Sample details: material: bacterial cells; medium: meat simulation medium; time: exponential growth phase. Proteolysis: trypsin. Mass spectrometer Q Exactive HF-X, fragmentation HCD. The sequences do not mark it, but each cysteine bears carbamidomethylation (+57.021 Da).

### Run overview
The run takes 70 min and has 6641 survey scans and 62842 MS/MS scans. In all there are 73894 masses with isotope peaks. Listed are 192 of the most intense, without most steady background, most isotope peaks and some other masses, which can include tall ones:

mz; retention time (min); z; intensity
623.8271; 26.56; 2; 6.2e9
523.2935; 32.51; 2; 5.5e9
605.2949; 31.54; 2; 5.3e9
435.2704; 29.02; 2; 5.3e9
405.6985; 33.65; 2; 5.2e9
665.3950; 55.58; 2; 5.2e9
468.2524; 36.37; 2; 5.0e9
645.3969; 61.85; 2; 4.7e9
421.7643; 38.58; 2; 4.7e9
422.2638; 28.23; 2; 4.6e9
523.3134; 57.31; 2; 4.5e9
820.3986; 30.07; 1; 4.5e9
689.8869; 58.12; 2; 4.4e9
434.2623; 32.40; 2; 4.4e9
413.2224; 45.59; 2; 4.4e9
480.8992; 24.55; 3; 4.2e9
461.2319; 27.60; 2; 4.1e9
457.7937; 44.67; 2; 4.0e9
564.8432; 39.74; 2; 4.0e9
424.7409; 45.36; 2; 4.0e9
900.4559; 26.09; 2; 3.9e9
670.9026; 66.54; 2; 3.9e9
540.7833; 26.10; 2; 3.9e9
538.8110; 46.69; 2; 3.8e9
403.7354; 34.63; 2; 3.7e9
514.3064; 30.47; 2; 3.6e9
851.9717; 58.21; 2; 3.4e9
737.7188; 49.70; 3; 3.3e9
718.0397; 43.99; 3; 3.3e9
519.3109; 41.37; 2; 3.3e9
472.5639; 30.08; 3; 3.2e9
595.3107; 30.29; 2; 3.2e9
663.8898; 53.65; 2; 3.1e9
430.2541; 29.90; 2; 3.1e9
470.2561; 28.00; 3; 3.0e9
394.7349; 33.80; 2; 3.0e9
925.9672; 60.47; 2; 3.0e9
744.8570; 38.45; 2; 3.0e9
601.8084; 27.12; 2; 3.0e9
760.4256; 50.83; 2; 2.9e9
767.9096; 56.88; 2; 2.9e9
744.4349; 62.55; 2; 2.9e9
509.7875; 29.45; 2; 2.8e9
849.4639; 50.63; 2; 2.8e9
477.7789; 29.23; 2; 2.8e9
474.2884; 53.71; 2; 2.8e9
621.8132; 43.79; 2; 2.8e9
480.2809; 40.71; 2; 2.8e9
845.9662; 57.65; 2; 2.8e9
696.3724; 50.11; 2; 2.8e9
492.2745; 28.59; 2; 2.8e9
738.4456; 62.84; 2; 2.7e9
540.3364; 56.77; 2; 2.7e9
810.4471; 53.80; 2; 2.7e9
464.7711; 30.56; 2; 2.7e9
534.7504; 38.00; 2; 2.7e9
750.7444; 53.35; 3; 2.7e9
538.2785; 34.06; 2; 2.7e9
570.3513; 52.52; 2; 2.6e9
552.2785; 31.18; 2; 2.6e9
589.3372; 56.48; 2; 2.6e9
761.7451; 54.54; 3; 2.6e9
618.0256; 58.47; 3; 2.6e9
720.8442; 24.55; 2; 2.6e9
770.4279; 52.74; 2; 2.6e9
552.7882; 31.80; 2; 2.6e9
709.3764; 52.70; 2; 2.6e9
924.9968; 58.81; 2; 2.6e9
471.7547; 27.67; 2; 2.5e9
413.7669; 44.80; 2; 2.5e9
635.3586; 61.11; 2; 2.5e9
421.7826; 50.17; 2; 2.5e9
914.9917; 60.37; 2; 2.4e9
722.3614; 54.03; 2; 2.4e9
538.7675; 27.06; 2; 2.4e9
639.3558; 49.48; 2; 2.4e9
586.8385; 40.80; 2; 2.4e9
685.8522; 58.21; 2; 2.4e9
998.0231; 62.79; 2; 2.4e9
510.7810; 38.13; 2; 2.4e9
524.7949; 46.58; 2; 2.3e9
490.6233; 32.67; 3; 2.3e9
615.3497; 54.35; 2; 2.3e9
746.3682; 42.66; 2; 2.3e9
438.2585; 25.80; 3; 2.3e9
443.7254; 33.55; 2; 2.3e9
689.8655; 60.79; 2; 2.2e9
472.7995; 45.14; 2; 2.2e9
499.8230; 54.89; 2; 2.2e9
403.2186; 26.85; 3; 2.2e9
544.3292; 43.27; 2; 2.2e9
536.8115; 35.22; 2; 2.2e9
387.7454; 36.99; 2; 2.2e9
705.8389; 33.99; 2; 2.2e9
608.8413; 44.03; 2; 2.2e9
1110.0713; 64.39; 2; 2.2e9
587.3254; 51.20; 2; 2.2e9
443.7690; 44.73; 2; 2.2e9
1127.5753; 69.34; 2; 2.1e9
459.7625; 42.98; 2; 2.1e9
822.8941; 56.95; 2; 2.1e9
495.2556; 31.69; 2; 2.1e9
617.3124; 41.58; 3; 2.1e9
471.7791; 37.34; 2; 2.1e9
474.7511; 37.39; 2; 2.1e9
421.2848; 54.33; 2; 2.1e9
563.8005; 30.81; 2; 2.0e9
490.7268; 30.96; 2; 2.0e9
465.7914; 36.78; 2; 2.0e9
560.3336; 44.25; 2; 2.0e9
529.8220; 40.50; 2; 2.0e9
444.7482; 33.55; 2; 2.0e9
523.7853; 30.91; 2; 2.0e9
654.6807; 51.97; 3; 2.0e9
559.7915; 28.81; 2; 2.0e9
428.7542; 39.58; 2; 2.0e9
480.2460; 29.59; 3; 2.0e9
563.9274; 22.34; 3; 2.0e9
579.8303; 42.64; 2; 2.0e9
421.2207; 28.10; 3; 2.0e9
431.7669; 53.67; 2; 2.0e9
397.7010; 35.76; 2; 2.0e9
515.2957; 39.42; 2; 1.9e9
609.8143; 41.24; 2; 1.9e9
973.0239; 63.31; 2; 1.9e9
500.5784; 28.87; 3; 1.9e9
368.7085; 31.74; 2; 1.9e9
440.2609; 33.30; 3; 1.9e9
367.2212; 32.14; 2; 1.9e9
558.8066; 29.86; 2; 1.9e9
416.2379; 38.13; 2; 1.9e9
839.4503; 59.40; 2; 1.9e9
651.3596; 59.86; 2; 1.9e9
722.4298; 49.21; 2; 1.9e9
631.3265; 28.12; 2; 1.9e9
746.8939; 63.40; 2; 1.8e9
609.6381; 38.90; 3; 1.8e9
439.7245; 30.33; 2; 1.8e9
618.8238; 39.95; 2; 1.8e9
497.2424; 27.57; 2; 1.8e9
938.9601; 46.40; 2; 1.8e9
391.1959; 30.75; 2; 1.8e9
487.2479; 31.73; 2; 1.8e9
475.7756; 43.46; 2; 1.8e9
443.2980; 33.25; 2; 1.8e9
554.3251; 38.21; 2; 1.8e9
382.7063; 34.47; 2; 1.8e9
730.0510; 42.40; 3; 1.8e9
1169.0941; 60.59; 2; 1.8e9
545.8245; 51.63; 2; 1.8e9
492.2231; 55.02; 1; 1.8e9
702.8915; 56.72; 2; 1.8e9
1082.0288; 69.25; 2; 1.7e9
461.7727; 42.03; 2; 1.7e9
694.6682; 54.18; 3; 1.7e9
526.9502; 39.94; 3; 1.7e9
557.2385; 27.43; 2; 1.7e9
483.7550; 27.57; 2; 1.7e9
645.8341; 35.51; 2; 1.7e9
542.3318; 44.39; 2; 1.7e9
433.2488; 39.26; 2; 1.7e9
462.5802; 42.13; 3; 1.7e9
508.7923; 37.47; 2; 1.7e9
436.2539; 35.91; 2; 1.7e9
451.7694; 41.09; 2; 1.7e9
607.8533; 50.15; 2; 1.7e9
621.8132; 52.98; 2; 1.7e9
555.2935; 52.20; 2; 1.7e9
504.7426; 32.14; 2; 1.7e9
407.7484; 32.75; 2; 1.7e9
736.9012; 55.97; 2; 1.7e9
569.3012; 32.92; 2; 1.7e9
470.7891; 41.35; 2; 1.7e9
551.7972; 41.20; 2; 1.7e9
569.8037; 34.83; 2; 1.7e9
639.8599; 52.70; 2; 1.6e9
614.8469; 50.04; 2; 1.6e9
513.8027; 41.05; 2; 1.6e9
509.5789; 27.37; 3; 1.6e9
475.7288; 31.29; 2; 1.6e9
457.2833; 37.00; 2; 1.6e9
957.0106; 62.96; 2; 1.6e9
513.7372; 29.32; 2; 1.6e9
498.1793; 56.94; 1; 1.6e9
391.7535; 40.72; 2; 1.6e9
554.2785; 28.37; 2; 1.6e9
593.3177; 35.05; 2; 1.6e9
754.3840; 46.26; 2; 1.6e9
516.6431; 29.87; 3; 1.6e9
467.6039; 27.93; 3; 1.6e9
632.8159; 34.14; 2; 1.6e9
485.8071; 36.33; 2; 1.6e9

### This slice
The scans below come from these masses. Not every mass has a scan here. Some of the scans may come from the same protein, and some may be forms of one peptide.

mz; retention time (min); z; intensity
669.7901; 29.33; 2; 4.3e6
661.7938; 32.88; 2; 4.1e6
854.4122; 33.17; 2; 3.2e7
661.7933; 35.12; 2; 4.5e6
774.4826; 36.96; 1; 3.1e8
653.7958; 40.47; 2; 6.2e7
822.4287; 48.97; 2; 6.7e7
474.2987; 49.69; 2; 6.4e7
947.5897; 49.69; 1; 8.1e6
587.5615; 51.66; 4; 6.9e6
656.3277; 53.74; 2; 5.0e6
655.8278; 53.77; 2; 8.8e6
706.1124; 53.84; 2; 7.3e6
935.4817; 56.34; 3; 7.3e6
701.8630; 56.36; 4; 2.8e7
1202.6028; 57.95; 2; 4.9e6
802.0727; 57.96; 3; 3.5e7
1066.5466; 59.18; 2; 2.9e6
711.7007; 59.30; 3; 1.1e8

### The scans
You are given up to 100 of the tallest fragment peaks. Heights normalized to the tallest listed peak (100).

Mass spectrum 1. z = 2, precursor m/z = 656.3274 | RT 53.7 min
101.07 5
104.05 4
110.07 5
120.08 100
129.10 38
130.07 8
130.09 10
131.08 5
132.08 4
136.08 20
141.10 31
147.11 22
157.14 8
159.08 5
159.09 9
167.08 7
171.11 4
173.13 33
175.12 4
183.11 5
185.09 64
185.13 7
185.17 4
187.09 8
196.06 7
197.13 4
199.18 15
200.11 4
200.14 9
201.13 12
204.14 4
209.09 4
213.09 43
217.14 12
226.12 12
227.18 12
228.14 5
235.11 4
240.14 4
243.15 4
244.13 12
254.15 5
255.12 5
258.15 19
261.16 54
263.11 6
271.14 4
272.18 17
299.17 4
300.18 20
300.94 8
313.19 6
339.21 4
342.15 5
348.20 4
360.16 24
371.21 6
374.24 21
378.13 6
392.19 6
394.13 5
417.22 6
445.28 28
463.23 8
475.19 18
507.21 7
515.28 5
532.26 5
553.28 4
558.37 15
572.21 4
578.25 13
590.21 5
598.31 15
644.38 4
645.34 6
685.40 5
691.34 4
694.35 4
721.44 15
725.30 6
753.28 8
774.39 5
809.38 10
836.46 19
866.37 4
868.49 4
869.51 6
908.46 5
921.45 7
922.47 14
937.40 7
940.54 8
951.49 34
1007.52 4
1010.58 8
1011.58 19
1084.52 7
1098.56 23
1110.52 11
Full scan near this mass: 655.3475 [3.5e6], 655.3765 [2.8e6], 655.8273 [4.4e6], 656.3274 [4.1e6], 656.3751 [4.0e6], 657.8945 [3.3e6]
Best match: DPFDDYLAINK at M+1 (almost certain)
Fragment assignments: F immonium (120.08), a2 (185.09), y2 (261.16), b2 (213.09), y1-H2O (129.10), y8 (951.49), y4 (445.28), b3 (360.16), y9 (1098.56), y1 (147.11), y3 (374.24), Y immonium (136.08), y7 (836.46), b4 (475.19), y5 (558.37), y10++ (598.31), y6 (721.44), y2-NH3 (244.13), y1-NH3 (130.09), int. IN-CO (200.14), int. DYLA (463.23), b6 (753.28), int. LA-CO (157.14), int. LA (185.13), int. DDYL (507.21), b8 (937.40), int. FDD (378.13), int. FD (263.11), int. DYL (392.19), b5 (590.21), int. IN (228.14), int. DDY (394.13), b3-H2O (342.15), b7 (866.37), int. YLA (348.20), int. AIN (299.17), int. FD-CO (235.11), y2-H2O (243.15), b5-H2O (572.21)

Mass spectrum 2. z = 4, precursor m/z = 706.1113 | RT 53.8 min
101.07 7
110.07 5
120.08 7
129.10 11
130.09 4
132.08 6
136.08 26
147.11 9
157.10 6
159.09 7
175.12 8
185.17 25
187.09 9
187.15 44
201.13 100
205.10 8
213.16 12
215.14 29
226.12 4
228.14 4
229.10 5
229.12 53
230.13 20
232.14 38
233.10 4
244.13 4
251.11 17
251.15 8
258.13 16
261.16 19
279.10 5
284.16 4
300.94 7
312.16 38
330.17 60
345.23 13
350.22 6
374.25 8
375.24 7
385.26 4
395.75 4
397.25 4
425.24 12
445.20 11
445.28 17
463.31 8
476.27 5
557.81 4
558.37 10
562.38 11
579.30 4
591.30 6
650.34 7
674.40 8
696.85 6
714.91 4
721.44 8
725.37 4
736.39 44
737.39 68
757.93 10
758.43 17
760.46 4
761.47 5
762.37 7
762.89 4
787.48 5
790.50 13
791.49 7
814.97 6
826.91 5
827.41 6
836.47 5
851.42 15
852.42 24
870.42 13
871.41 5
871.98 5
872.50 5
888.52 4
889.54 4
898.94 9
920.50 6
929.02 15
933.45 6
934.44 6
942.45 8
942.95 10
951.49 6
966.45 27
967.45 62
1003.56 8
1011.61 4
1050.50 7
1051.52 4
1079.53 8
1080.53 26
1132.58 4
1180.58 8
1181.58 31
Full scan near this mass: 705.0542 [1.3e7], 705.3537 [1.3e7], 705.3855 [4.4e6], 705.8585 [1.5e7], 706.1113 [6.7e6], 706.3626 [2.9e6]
Best match: VILHVIDM(+15.99)SGSEGRDPFDDYLAINK at M+1 (almost certain)
Fragment assignments: Y immonium (136.08), a2 (185.17), y2 (261.16), y4 (445.28), y15++ (870.42), b7 (790.50), b2 (213.16), b5 (562.38), y1-H2O (129.10), y17++ isotope (942.95), y5 (558.37), y16++ (898.94), y1 (147.11), b4 (463.31), y3 (374.25), y6 (721.44), y17++ (942.45), b19++ (1050.50), F immonium (120.08), int. LHV (350.22), y14++ isotope (827.41), y8 (951.49), y17-H2O++ (933.45), H immonium (110.07), y14++ (826.91), y1-NH3 (130.09), b7++ (395.75), y2-NH3 (244.13)

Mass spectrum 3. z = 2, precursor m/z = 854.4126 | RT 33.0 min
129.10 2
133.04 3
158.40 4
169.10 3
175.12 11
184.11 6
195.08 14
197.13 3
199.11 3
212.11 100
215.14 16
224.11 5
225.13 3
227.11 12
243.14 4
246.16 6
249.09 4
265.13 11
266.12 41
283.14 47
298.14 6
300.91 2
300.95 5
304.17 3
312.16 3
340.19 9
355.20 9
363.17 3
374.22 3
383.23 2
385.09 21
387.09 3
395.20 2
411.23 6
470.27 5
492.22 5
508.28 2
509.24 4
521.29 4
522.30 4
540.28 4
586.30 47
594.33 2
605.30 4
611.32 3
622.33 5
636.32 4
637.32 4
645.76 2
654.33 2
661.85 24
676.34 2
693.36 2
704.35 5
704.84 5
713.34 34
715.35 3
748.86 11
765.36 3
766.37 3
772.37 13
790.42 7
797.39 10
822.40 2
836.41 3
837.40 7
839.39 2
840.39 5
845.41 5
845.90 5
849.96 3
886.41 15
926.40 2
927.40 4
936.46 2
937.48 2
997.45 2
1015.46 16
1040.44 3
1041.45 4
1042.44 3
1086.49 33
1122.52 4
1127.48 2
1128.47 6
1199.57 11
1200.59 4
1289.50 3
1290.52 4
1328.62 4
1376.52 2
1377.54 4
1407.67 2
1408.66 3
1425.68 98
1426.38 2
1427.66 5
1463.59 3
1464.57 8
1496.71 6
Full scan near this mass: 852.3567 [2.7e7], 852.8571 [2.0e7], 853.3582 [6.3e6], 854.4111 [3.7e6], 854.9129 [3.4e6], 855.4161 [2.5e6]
Best match: NPAPEIAENGEPGQER (almost certain)
Fragment assignments: b2 (212.11), y13 (1425.68), y5 (586.30), b3 (283.14), b3-NH3 (266.12), y13++ (713.34), y10 (1086.49), y9 (1015.46), int. EI-CO (215.14), y8 (886.41), b2-NH3 (195.08), y7 (772.37), int. PE (227.11), b3-H2O (265.13), y14++ (748.86), y11 (1199.57), y1 (175.12), y15++ (797.39), int. PEI (340.19), a2 (184.11), int. APE (298.14), y14 (1496.71), int. APEI (411.23), p-H2O++ (845.41), p-NH3++ (845.90), b6 (622.33), b5-NH3 (492.22), y13-NH3++ (704.84), y13-H2O++ (704.35), int. EI (243.14), int. PEIAE (540.28), y12 (1328.62), b5 (509.24), b11 (1122.52), b6-NH3 (605.30), y6 (715.35), int. PA (169.10), y2 (304.17), y13-NH3 (1408.66), b4-NH3 (363.17), int. EI-H2O (225.13), int. PE-CO (199.11), b7-NH3 (676.34), b7 (693.36), y9-H2O (997.45), int. PAPE (395.20), b9 (936.46), a6 (594.33), int. PAPEI (508.28), y13-H2O (1407.67)

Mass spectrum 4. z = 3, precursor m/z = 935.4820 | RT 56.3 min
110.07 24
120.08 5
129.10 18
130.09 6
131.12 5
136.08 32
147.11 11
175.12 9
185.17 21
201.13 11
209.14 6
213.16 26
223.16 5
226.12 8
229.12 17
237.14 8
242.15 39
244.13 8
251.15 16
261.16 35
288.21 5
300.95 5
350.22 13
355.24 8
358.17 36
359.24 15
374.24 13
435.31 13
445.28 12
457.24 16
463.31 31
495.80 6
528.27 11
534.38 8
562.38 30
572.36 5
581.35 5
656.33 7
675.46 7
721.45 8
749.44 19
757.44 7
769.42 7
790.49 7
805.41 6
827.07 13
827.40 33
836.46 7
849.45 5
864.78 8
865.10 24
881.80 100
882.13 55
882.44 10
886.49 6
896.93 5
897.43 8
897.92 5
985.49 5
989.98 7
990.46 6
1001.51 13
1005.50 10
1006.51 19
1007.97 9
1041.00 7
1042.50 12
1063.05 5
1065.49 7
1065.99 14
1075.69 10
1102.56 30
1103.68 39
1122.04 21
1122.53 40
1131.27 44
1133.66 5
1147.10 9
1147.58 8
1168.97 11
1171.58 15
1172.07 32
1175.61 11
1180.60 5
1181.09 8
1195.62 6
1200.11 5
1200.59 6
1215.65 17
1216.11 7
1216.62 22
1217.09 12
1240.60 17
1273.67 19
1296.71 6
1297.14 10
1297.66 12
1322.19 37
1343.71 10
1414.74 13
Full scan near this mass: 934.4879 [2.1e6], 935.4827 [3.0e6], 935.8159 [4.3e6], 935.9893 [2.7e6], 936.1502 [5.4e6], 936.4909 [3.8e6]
Best match: VILHVIDMSGSEGRDPFDDYLAINK (almost certain)
Fragment assignments: y20++ isotope (1122.53), y2 (261.16), y22+++ isotope (827.40), b21-NH3++ (1172.07), Y immonium (136.08), b4 (463.31), b5 (562.38), b2 (213.16), H immonium (110.07), a2 (185.17), y20++ (1122.04), y1-H2O (129.10), b21-H2O++ (1171.58), y19++ isotope (1065.99), y3 (374.24), a4 (435.31), int. LHV (350.22), y22+++ (827.07), b19++ (1042.50), y4 (445.28), y1 (147.11), y18++ (1007.97), y2-NH3 (244.13), a5 (534.38), y19++ (1065.49), b7 (790.49), b6 (675.46), y7 (836.46), y10 (1195.62), y1-NH3 (130.09), b15++ (805.41), F immonium (120.08)

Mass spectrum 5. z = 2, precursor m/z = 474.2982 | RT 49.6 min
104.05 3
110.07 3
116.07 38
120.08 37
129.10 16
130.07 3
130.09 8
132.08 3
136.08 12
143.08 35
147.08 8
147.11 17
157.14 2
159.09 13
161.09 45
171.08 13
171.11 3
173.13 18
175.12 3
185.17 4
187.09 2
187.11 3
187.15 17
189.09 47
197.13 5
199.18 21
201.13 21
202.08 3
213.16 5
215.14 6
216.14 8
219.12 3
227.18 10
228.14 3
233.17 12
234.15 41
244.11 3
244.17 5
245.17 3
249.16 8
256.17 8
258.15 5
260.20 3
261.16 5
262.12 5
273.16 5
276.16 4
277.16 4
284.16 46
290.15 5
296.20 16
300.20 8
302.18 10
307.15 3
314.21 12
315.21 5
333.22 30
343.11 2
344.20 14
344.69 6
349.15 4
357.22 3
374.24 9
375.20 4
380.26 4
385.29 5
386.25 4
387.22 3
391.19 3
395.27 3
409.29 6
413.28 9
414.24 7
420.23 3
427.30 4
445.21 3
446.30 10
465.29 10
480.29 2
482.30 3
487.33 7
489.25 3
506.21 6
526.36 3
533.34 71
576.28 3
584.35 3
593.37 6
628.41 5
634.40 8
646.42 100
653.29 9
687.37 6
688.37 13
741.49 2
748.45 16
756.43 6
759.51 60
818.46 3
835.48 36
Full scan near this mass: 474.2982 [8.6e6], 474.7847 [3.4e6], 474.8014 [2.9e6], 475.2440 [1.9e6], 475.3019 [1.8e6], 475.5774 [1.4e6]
Best match: STILSIVSK (almost certain)
Fragment assignments: y6 (646.42), y5 (533.34), y7 (759.51), b2 (189.09), b3-H2O (284.16), a2 (161.09), y2 (234.15), y3 (333.22), int. IL-CO (199.18), y1 (147.11), y1-H2O (129.10), int. ILS-H2O (296.20), b2-H2O (171.08), int. ILS (314.21), y4 (446.30), b3 (302.18), int. IL (227.18), p-H2O++ (465.29), int. LSIV (413.28), y2-H2O (216.14), y1-NH3 (130.09), int. SIV (300.20), y4-NH3++ (215.14), y6-H2O (628.41), y3-H2O (315.21), int. IV (213.16), int. IV-CO (185.17), int. ILSI (427.30), y7++ (380.26), int. VS (187.11), y7-H2O (741.49)
Further peaks fit a co-eluting peptide: ISNFLNIK, charge 2, m/z 474.79; its peaks: b2 (201.13), y2 (260.20), y3 (374.24), y4 (487.33), y5 (634.40), y6 (748.45), y7 (835.48)

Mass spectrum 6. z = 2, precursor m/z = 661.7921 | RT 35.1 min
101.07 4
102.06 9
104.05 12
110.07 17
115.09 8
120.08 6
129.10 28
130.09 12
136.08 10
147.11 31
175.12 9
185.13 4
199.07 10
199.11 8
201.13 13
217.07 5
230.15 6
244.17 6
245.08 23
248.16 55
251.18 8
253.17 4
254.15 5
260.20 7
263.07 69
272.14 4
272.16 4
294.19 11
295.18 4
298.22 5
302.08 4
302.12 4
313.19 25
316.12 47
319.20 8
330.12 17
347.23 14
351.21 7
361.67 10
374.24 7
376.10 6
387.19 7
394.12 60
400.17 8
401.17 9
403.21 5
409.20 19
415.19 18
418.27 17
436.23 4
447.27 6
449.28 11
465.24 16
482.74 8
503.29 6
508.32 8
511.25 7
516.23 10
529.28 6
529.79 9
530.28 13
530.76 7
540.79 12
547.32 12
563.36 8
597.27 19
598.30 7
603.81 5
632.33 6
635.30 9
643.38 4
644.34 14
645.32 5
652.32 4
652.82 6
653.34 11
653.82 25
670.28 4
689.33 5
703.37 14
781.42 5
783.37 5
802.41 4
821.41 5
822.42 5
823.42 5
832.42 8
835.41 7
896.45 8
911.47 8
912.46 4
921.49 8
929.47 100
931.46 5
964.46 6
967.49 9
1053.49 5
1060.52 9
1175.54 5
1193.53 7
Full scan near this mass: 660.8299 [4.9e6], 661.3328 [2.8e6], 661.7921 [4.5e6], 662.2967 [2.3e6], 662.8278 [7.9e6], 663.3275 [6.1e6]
Best match: M(+15.99)DMPEAEENLK (almost certain)
Fragment assignments: y8 (929.47), b2 (263.07), b3 (394.12), y1 (147.11), y1-H2O (129.10), b3-CH4SO (330.12), y8++ (465.24), y6 (703.37), y1-NH3 (130.09), M immonium (104.05), b2-CH4SO (199.07), E immonium (102.06), y9 (1060.52), y7 (832.42), y8-H2O (911.47), y3 (374.24), y2 (260.20), y9++ (530.76), b3-H2O (376.10), y4 (503.29), y5 (632.33), y10 (1175.54), int. PEAEEN (670.28)

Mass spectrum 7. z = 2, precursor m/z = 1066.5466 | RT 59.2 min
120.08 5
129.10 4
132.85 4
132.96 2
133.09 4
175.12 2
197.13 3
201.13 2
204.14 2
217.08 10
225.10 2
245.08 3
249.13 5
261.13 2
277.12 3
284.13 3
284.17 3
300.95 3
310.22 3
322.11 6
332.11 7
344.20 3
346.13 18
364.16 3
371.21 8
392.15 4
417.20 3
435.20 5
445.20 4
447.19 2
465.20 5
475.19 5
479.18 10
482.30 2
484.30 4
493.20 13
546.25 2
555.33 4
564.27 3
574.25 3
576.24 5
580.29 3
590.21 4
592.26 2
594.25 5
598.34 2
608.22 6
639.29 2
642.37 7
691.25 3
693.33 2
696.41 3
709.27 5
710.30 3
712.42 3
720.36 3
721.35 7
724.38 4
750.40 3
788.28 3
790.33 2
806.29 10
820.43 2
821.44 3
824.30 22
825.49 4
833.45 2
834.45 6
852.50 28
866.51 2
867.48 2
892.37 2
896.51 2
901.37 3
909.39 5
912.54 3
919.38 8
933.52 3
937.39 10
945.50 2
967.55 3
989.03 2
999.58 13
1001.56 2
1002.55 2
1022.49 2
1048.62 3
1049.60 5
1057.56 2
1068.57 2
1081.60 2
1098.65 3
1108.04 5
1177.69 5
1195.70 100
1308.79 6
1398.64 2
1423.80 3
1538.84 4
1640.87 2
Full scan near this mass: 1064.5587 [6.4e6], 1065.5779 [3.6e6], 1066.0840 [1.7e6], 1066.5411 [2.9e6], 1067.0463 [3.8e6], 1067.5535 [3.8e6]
Best match: TDEFTDDIPVFPISAISHK (almost certain)
Fragment assignments: y11 (1195.70), y8 (852.50), b7 (824.30), b3 (346.13), y9 (999.58), b4 (493.20), b7-H2O (806.29), b8 (937.39), b2 (217.08), int. FTDD (479.18), y3 (371.21), b8-H2O (919.38), y6 (642.37), int. TDD (332.11), y12 (1308.79), a4 (465.20), F immonium (120.08), b5-H2O (576.24), y11-H2O (1177.69), int. FT (249.13), b4-H2O (475.19), b5 (594.25), b6 (709.27), y1-H2O (129.10), y5 (555.33), y14 (1538.84), int. TDDI (445.20), int. DEF (392.15), y4 (484.30), y13 (1423.80), y2 (284.17), int. PV (197.13), int. EF (277.12), int. IPV (310.22), y10 (1098.65), int. PVF (344.20), y13++ (712.42), int. DE (245.08), int. FTD (364.16), int. IS (201.13), p-H2O++ (1057.56), y10-NH3 (1081.60), int. SH (225.10), y11++ (598.34)

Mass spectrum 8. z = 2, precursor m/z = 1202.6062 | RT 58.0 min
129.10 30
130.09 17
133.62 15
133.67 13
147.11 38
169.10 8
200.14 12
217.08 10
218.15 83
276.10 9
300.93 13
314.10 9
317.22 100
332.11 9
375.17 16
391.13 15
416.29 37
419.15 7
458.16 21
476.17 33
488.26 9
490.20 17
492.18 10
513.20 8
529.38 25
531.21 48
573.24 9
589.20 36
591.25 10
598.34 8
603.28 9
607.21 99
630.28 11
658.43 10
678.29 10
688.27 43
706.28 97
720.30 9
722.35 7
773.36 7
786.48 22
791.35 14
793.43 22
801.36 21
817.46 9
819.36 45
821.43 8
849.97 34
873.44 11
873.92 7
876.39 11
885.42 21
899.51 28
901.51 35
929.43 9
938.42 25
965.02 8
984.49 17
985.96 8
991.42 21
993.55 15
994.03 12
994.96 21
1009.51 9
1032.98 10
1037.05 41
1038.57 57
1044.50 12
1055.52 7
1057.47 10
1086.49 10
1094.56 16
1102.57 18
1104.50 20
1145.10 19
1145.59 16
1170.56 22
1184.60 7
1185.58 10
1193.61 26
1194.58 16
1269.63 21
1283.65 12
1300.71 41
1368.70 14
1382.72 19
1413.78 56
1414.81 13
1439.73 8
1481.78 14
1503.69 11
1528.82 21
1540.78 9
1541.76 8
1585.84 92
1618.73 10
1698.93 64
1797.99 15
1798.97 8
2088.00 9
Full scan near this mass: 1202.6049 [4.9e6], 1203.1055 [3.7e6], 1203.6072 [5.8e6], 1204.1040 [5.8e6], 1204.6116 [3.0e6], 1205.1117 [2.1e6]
Best match: DTDSGMVLGDLVYHDQELVVAK (almost certain)
Fragment assignments: y3 (317.22), b6 (607.21), b7 (706.28), y14 (1585.84), y2 (218.15), y15 (1698.93), y9 (1038.57), y12 (1413.78), b8 (819.36), b7-H2O (688.27), y19++ (1037.05), y11 (1300.71), y1 (147.11), y4 (416.29), b6-H2O (589.20), y8 (901.51), y15++ (849.97), b5 (476.17), y1-H2O (129.10), y16++ (899.51), p-H2O++ (1193.61), y5 (529.38), b17++ (938.42), y14++ (793.43), y7 (786.48), b5-H2O (458.16), y13 (1528.82), b18++ (994.96), b8-H2O (801.36), b10 (991.42), b11 (1104.50), y21++ (1145.10), y1-NH3 (130.09), int. SGMV (375.17), y20++ (1094.56), y16 (1797.99), int. DSGM (391.13), y2-H2O (200.14), b19++ (1044.50), b9 (876.39), b14 (1503.69), b2 (217.08), a7 (678.29), b11-H2O (1086.49), b15 (1618.73), y6 (658.43), b3-H2O (314.10), b3 (332.11), int. SGM (276.10), b19 (2088.00), y17++ (965.02), b18-H2O++ (985.96), b4 (419.15)

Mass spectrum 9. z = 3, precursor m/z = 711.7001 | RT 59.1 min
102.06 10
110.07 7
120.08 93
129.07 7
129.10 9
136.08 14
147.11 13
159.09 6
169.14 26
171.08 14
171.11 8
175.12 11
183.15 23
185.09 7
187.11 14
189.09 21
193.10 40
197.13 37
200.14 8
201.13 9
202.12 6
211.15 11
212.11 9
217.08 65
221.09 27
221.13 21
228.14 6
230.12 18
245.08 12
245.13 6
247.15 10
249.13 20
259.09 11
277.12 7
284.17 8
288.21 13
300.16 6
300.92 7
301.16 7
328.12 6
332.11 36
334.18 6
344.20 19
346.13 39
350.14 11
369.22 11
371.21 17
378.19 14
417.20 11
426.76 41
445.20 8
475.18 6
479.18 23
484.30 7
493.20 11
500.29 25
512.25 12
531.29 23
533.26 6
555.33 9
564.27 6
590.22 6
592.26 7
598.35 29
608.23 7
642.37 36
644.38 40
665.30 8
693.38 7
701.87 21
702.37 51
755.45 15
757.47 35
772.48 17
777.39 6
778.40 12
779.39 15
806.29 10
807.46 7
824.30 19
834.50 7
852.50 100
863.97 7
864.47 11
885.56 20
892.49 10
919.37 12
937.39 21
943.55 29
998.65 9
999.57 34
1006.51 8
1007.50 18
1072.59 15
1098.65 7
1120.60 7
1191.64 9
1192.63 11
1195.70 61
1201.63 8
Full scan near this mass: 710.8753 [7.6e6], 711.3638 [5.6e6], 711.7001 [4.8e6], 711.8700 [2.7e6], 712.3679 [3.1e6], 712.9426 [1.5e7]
Best match: TDEFTDDIPVFPISAISHK at M+1 (almost certain)
Fragment assignments: y8 (852.50), F immonium (120.08), b2 (217.08), y11 (1195.70), y8++ (426.76), b3 (346.13), int. PV (197.13), y6 (642.37), int. TDD (332.11), y9 (999.57), y11++ (598.35), int. PV-CO (169.14), y9++ (500.29), int. FTDD (479.18), int. IP-CO (183.15), b8 (937.39), int. FT-CO (221.13), a2 (189.09), int. FT (249.13), b7 (824.30), int. PVF (344.20), y18-NH3++ (1007.50), y3 (371.21), y7 (755.45), y1 (147.11), int. DE (245.08), b4 (493.20), int. IP (211.15), int. PISA (369.22), E immonium (102.06), b7-H2O (806.29), int. VF (247.15), int. IS (201.13), y5 (555.33), y1-H2O (129.10), int. TDDI (445.20), y2 (284.17), int. EF (277.12), y8-H2O (834.50), y10 (1098.65), y4 (484.30), H immonium (110.07), int. FP (245.13), b3-H2O (328.12), b4-H2O (475.18)

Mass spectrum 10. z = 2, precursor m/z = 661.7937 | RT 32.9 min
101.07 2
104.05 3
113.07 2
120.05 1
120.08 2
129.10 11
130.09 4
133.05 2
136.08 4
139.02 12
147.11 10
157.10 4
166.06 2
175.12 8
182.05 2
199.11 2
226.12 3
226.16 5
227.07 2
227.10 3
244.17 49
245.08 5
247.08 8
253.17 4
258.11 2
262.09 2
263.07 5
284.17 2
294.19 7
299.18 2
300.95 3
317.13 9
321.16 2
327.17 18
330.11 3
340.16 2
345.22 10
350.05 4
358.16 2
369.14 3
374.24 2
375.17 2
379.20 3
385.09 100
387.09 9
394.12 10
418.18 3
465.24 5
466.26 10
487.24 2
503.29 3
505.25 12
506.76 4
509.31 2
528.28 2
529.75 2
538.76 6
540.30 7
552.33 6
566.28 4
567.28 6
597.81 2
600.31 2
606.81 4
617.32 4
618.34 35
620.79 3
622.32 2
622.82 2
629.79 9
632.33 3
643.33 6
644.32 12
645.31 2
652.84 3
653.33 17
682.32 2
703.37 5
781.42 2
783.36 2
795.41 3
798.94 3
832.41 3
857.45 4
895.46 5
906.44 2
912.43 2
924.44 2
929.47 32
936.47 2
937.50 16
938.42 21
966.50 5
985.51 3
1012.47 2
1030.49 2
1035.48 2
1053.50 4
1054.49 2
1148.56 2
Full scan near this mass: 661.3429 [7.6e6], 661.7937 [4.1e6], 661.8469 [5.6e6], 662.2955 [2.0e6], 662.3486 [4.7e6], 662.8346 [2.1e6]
Same precursor as scan 6, but 2 min earlier. A modification may sit on another residue here, which would move the fragments between the two sites. Recurring here: scan 6's b3, y1, y3, y4, y5, y6, y8 and y8++.
Best match: MDM(+15.99)PEAEENLK (highly likely) / M(+15.99)DMPEAEENLK (less likely)
Too few site-determining ions to place the modification firmly.
Fragment assignments (top candidate): y8 (929.47), y1-H2O (129.10), b3 (394.12), y1 (147.11), p-CH4SO++ (629.79), b2 (247.08), y9++ (538.76), y6 (703.37), y8++ (465.24), y1-NH3 (130.09), y9-CH4SO++ (506.76), b3-CH4SO (330.11), y5 (632.33), M immonium (104.05), y4 (503.29), y3 (374.24), y8-NH3 (912.43), y9-H2O++ (529.75)
Further peaks fit a co-eluting peptide: EDLANKTEEFK, charge 2, m/z 662.33; its peaks: b2 (245.08), y2 (294.19), b3 (358.16), y6 (781.42), y7 (895.46), y8 (966.50), b9 (1030.49)

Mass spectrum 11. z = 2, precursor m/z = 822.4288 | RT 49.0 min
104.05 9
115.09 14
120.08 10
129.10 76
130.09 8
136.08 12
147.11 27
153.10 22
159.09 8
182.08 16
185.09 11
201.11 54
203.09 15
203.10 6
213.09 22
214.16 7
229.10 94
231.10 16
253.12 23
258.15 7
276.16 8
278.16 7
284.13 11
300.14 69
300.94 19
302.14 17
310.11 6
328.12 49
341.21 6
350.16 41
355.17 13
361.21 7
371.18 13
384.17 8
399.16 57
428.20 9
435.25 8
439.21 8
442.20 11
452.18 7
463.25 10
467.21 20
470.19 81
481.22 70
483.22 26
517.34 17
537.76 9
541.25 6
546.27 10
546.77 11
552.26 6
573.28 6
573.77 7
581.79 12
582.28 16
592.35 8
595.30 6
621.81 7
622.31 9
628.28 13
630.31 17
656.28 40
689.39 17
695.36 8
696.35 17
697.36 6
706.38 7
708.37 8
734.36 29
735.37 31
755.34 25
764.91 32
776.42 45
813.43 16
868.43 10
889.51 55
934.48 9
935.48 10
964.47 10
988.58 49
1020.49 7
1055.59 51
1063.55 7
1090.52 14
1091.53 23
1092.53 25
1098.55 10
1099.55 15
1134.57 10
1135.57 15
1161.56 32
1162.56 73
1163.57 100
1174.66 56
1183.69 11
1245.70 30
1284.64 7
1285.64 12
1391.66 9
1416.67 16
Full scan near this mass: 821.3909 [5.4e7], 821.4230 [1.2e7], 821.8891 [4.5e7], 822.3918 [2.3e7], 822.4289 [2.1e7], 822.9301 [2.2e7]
Best match: DPDAAWVLSGDKLEK (almost certain)
Fragment assignments: b5 (470.19), y1-H2O (129.10), b4 (399.16), y10 (1174.66), y8 (889.51), b3 (328.12), y9 (988.58), y7 (776.42), b6 (656.28), y14++ (764.91), y11 (1245.70), y1 (147.11), b7 (755.34), b2 (213.09), y6 (689.39), y4 (517.34), int. PDAA (355.17), a6 (628.28), a2 (185.09), int. PDA (284.13), b8 (868.43), y1-NH3 (130.09), y2 (276.16), W immonium (159.09), y2-H2O (258.15), b5-H2O (452.18), int. PDAAW (541.25), b3-H2O (310.11)

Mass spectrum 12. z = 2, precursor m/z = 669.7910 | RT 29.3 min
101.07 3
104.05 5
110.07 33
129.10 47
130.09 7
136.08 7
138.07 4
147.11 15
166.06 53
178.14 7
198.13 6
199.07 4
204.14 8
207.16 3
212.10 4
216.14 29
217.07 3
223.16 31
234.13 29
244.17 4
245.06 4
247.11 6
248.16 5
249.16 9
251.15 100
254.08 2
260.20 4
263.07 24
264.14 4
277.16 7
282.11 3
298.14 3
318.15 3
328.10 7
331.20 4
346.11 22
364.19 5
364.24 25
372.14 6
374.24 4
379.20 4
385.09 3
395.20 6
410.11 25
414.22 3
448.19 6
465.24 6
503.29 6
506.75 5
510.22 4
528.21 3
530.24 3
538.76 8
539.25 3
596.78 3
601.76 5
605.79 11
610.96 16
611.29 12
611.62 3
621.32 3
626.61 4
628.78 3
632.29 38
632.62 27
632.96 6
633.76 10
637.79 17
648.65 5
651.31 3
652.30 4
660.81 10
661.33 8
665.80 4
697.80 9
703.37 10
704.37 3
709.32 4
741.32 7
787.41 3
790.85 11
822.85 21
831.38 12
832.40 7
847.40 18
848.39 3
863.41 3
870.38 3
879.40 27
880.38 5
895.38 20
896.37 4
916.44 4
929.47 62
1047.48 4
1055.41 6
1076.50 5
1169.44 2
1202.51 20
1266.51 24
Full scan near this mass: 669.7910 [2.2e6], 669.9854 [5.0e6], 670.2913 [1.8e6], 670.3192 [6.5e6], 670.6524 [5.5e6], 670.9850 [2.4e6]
Compared with scan 10, the neutral mass is about 15.99 Da heavier. Recurring here: that scan's y1, y3, y4, y6, y8, y8++ and y9++. Shifted by that mass: scan 10's b2 to 263.07, b3 to 410.11.
Best match: M(+15.99)DM(+15.99)PEAEENLK (almost certain)
Fragment assignments: y8 (929.47), y1-H2O (129.10), b3 (410.11), b2 (263.07), b3-CH4SO (346.11), p-CH4SO++ (637.79), y1 (147.11), y6 (703.37), y9++ (538.76), y1-NH3 (130.09), y8++ (465.24), y4 (503.29), y9-CH4SO++ (506.75), M immonium (104.05), y9 (1076.50), y3 (374.24), b2-H2O (245.06), b2-CH4SO (199.07), y2 (260.20), y9-NH3++ (530.24)
Further peaks fit a co-eluting peptide: IHLYSKPNCPQCDM(+15.99)TK, charge 3, m/z 669.98; its peaks: y2 (248.16), b2 (251.15), b3 (364.24), y3 (395.20), y7 (895.38), y8 (1055.41), y10 (1266.51)

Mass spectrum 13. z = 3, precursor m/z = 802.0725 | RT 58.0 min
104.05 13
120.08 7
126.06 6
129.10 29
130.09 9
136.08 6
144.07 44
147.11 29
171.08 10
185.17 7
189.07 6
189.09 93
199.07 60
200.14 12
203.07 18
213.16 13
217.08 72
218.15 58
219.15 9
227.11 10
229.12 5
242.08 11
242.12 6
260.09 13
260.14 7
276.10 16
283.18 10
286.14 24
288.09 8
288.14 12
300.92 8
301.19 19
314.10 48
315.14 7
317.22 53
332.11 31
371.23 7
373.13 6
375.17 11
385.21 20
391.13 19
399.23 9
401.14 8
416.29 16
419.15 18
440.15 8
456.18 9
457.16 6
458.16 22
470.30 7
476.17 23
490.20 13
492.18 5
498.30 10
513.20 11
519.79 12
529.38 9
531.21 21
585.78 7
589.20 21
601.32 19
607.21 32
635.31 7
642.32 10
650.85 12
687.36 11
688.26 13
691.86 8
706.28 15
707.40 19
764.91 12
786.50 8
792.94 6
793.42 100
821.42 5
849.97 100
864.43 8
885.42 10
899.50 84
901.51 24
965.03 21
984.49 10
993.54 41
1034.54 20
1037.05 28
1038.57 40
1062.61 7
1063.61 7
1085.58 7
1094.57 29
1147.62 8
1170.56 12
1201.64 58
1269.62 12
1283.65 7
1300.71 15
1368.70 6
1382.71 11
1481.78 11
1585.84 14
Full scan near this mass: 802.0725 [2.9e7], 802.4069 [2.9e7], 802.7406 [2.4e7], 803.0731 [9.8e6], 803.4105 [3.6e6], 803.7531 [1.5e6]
The same neutral mass as scan 8, in a different charge state and at about the same time. Recurring here: that scan's y11, y14, y14++, y15++, y16++, y17++, y19++ and y20++.
Best match: DTDSGMVLGDLVYHDQELVVAK (almost certain)
Fragment assignments: y15++ (849.97), y14++ (793.42), a2 (189.09), y16++ (899.50), b2 (217.08), b2-H2O (199.07), y2 (218.15), y10 (1201.64), y3 (317.22), b3-H2O (314.10), y18++ (993.54), y9 (1038.57), b6 (607.21), b3 (332.11), y1 (147.11), y1-H2O (129.10), y20++ (1094.57), y19++ (1037.05), int. LGD (286.14), y8 (901.51), b5 (476.17), b5-H2O (458.16), b6-H2O (589.20), y17++ (965.03), int. VLGD (385.21), int. DSGM (391.13), y12++ (707.40), y10++ (601.32), int. DS (203.07), b4 (419.15), y4 (416.29), int. SGM (276.10), b7 (706.28), y11 (1300.71), y14 (1585.84), b7-H2O (688.26), M immonium (104.05), int. DSG (260.09), int. VL (213.16), y9++ (519.79), y13++ (764.91), y2-H2O (200.14), int. GMV (288.14), y11++ (650.85), int. DSG-H2O (242.08), int. SGMV (375.17), y1-NH3 (130.09), y5 (529.38), int. LGDL (399.23), b4-H2O (401.14), int. VL-CO (185.17), int. GM (189.07), Y immonium (136.08), int. DL (229.12)
Further peaks fit a co-eluting peptide: DNPEIGIMDAITASR, charge 2, m/z 801.90; its peaks: b4 (456.18), y8 (864.43), y10 (1034.54), y11 (1147.62)

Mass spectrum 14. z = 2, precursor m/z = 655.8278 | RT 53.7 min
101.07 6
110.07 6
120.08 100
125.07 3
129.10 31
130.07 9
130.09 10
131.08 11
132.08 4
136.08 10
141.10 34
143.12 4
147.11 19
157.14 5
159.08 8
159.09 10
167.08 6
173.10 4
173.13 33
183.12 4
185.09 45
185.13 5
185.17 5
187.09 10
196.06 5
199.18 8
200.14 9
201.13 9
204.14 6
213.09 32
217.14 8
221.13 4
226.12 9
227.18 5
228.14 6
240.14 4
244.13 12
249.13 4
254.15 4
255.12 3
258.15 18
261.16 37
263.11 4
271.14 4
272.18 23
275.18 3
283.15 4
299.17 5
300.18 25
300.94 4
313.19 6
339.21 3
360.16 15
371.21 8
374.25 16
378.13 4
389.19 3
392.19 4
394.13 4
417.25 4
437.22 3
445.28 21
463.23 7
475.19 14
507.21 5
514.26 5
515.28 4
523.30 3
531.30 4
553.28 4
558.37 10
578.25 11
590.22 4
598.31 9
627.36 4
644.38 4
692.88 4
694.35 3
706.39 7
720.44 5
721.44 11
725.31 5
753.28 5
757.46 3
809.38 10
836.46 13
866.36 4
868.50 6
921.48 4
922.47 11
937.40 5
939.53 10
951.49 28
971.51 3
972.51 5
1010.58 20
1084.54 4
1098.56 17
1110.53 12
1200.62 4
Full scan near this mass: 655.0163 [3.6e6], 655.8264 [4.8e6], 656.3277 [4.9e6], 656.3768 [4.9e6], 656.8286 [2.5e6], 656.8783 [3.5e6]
Relative to scan 4, this peptide measures about 1493.78 Da lighter. Shared peaks include scan 4's y1, y2, y3, y4 and y7.
Best match: DPFDDYLAINK (almost certain)
Fragment assignments: F immonium (120.08), a2 (185.09), y2 (261.16), b2 (213.09), y1-H2O (129.10), y8 (951.49), y4 (445.28), y1 (147.11), y9 (1098.56), y3 (374.25), b3 (360.16), b4 (475.19), y7 (836.46), y2-NH3 (244.13), y6 (721.44), y5 (558.37), Y immonium (136.08), y1-NH3 (130.09), y10++ (598.31), int. IN-CO (200.14), int. DYLA (463.23), int. IN (228.14), b6 (753.28), int. LA-CO (157.14), int. LA (185.13), int. DDYL (507.21), int. AIN (299.17), int. DDY (394.13), b7 (866.36), int. DYL (392.19), b5 (590.22), int. FDD (378.13), int. FD (263.11)

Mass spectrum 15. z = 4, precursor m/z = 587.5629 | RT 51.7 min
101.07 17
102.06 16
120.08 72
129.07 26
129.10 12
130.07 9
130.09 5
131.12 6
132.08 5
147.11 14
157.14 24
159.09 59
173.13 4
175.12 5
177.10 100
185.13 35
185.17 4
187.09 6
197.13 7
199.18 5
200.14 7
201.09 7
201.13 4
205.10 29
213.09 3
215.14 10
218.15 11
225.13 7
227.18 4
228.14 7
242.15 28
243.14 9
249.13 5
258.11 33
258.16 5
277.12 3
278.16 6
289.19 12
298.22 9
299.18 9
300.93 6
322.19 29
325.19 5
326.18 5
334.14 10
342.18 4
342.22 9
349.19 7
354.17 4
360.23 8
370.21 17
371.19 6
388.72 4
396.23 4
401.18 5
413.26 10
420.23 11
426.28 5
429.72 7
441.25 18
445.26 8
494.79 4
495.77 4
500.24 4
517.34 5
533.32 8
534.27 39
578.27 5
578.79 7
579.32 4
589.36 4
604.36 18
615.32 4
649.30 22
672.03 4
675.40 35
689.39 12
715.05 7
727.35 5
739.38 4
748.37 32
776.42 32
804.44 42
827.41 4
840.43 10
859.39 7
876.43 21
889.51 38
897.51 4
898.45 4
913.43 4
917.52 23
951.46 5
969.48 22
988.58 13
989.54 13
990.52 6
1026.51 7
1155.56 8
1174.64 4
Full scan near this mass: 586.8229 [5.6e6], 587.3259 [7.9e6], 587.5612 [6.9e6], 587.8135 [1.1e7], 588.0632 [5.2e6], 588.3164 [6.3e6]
Relative to scan 11, the neutral mass is about 703.38 Da heavier. Shared peaks include that scan's y1, y4, y6, y7, y8 and y9.
Best match: GFEITRDPDAAWVLSGDKLEK (highly likely)
Fragment assignments: a2 (177.10), F immonium (120.08), W immonium (159.09), y8 (889.51), y7 (776.42), b2 (205.10), E immonium (102.06), y1 (147.11), y9 (988.58), y6 (689.39), y1-H2O (129.10), b3 (334.14), y8++ (445.26), b11-H2O (1155.56), y19+++ (715.05), b2-H2O (187.09), y4 (517.34), y1-NH3 (130.09), y9++ (494.79), y10-NH3++ (579.32), y18+++ (672.03), y7++ (388.72), b8-H2O (898.45)
Further peaks fit a co-eluting peptide: GAELEAAIAAMK, charge 2, m/z 587.82; its peaks: b2 (129.07), b3 (258.11), y2 (278.16), y3 (349.19), b4 (371.19), y4 (420.23), b5 (500.24), y5 (533.32), y6 (604.36), y7 (675.40), y8 (804.44), y9 (917.52)

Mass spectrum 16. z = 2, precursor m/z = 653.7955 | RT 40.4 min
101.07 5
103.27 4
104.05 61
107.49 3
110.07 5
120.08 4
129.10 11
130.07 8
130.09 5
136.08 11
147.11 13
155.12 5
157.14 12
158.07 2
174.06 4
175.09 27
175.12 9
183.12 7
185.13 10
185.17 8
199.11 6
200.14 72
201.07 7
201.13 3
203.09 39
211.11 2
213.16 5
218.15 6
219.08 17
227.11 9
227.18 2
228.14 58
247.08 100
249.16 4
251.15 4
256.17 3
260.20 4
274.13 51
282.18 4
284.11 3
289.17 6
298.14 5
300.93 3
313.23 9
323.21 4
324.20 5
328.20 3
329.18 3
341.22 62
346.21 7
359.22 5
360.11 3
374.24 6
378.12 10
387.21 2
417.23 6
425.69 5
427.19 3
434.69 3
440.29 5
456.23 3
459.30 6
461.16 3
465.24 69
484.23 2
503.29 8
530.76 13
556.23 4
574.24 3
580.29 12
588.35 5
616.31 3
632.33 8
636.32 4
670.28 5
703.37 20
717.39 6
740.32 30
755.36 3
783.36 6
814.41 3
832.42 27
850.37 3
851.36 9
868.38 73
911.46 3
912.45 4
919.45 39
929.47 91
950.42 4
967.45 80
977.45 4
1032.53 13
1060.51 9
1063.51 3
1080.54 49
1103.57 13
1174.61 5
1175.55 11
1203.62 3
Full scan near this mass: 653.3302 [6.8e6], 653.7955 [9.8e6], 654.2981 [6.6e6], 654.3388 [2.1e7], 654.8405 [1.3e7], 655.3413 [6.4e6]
Compared with scan 6, this peptide measures about 15.99 Da lighter. The peaks in common include scan 6's y5, y6, y7, y8, y8++, y9, y9++ and y10. Shifted by that mass: that scan's b2 to 247.08, b3 to 378.12.
Best match: MDMPEAEENLK (almost certain)
Fragment assignments: b2 (247.08), y8 (929.47), y8++ (465.24), M immonium (104.05), y7 (832.42), y6 (703.37), a2 (219.08), y9++ (530.76), y1 (147.11), y10 (1175.55), y1-H2O (129.10), b3 (378.12), y9 (1060.51), y5 (632.33), y4 (503.29), y3 (374.24), int. PEAEEN (670.28), int. PEA (298.14), y1-NH3 (130.09), int. PEAEE (556.23), y2 (260.20), y8-NH3 (912.45), int. PEAE (427.19), y8-H2O (911.46), b3-H2O (360.11), y8-H2O++ (456.23), y7-H2O (814.41)
Further peaks fit a co-eluting peptide: MAALSDEELQAK, charge 2, m/z 653.33; its peaks: b2 (203.09), y2 (218.15), b3 (274.13), y3 (346.21), b4 (387.21), y4 (459.30), y5 (588.35), y6 (717.39), y8 (919.45), y9 (1032.53), y10 (1103.57), y11 (1174.61)

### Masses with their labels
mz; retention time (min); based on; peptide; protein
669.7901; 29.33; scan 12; M(+15.99)DM(+15.99)PEAEENLK; obgE
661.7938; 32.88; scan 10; MDM(+15.99)PEAEENLK (site uncertain); obgE
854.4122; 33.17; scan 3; NPAPEIAENGEPGQER; obgE
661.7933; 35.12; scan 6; M(+15.99)DMPEAEENLK; obgE
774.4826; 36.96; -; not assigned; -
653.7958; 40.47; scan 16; MDMPEAEENLK; obgE
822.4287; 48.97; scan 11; DPDAAWVLSGDKLEK; obgE
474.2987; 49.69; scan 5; STILSIVSK; obgE
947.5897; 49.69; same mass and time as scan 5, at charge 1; STILSIVSK; obgE
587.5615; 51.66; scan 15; GFEITRDPDAAWVLSGDKLEK; obgE
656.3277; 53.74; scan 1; DPFDDYLAINK at M+1; obgE
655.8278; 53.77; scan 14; DPFDDYLAINK; obgE
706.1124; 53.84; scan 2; VILHVIDM(+15.99)SGSEGRDPFDDYLAINK at M+1; obgE
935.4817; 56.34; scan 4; VILHVIDMSGSEGRDPFDDYLAINK; obgE
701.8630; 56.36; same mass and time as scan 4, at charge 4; VILHVIDMSGSEGRDPFDDYLAINK; obgE
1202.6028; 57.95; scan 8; DTDSGMVLGDLVYHDQELVVAK; obgE
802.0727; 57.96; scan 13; DTDSGMVLGDLVYHDQELVVAK; obgE
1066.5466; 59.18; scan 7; TDEFTDDIPVFPISAISHK; obgE
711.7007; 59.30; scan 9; TDEFTDDIPVFPISAISHK at M+1; obgE

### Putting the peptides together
- Scans 1, 2, 3, 4, 5, 6, 7, 8, 9, 10, 11, 12, 13, 14, 15 and 16: 9 peptides of GTPase Obg (obgE, A0AAW9JWZ7). These scans cover residues 97-118, 134-149, 172-180, 239-263, 284-294, 305-323 and 364-384 of its 435 residues.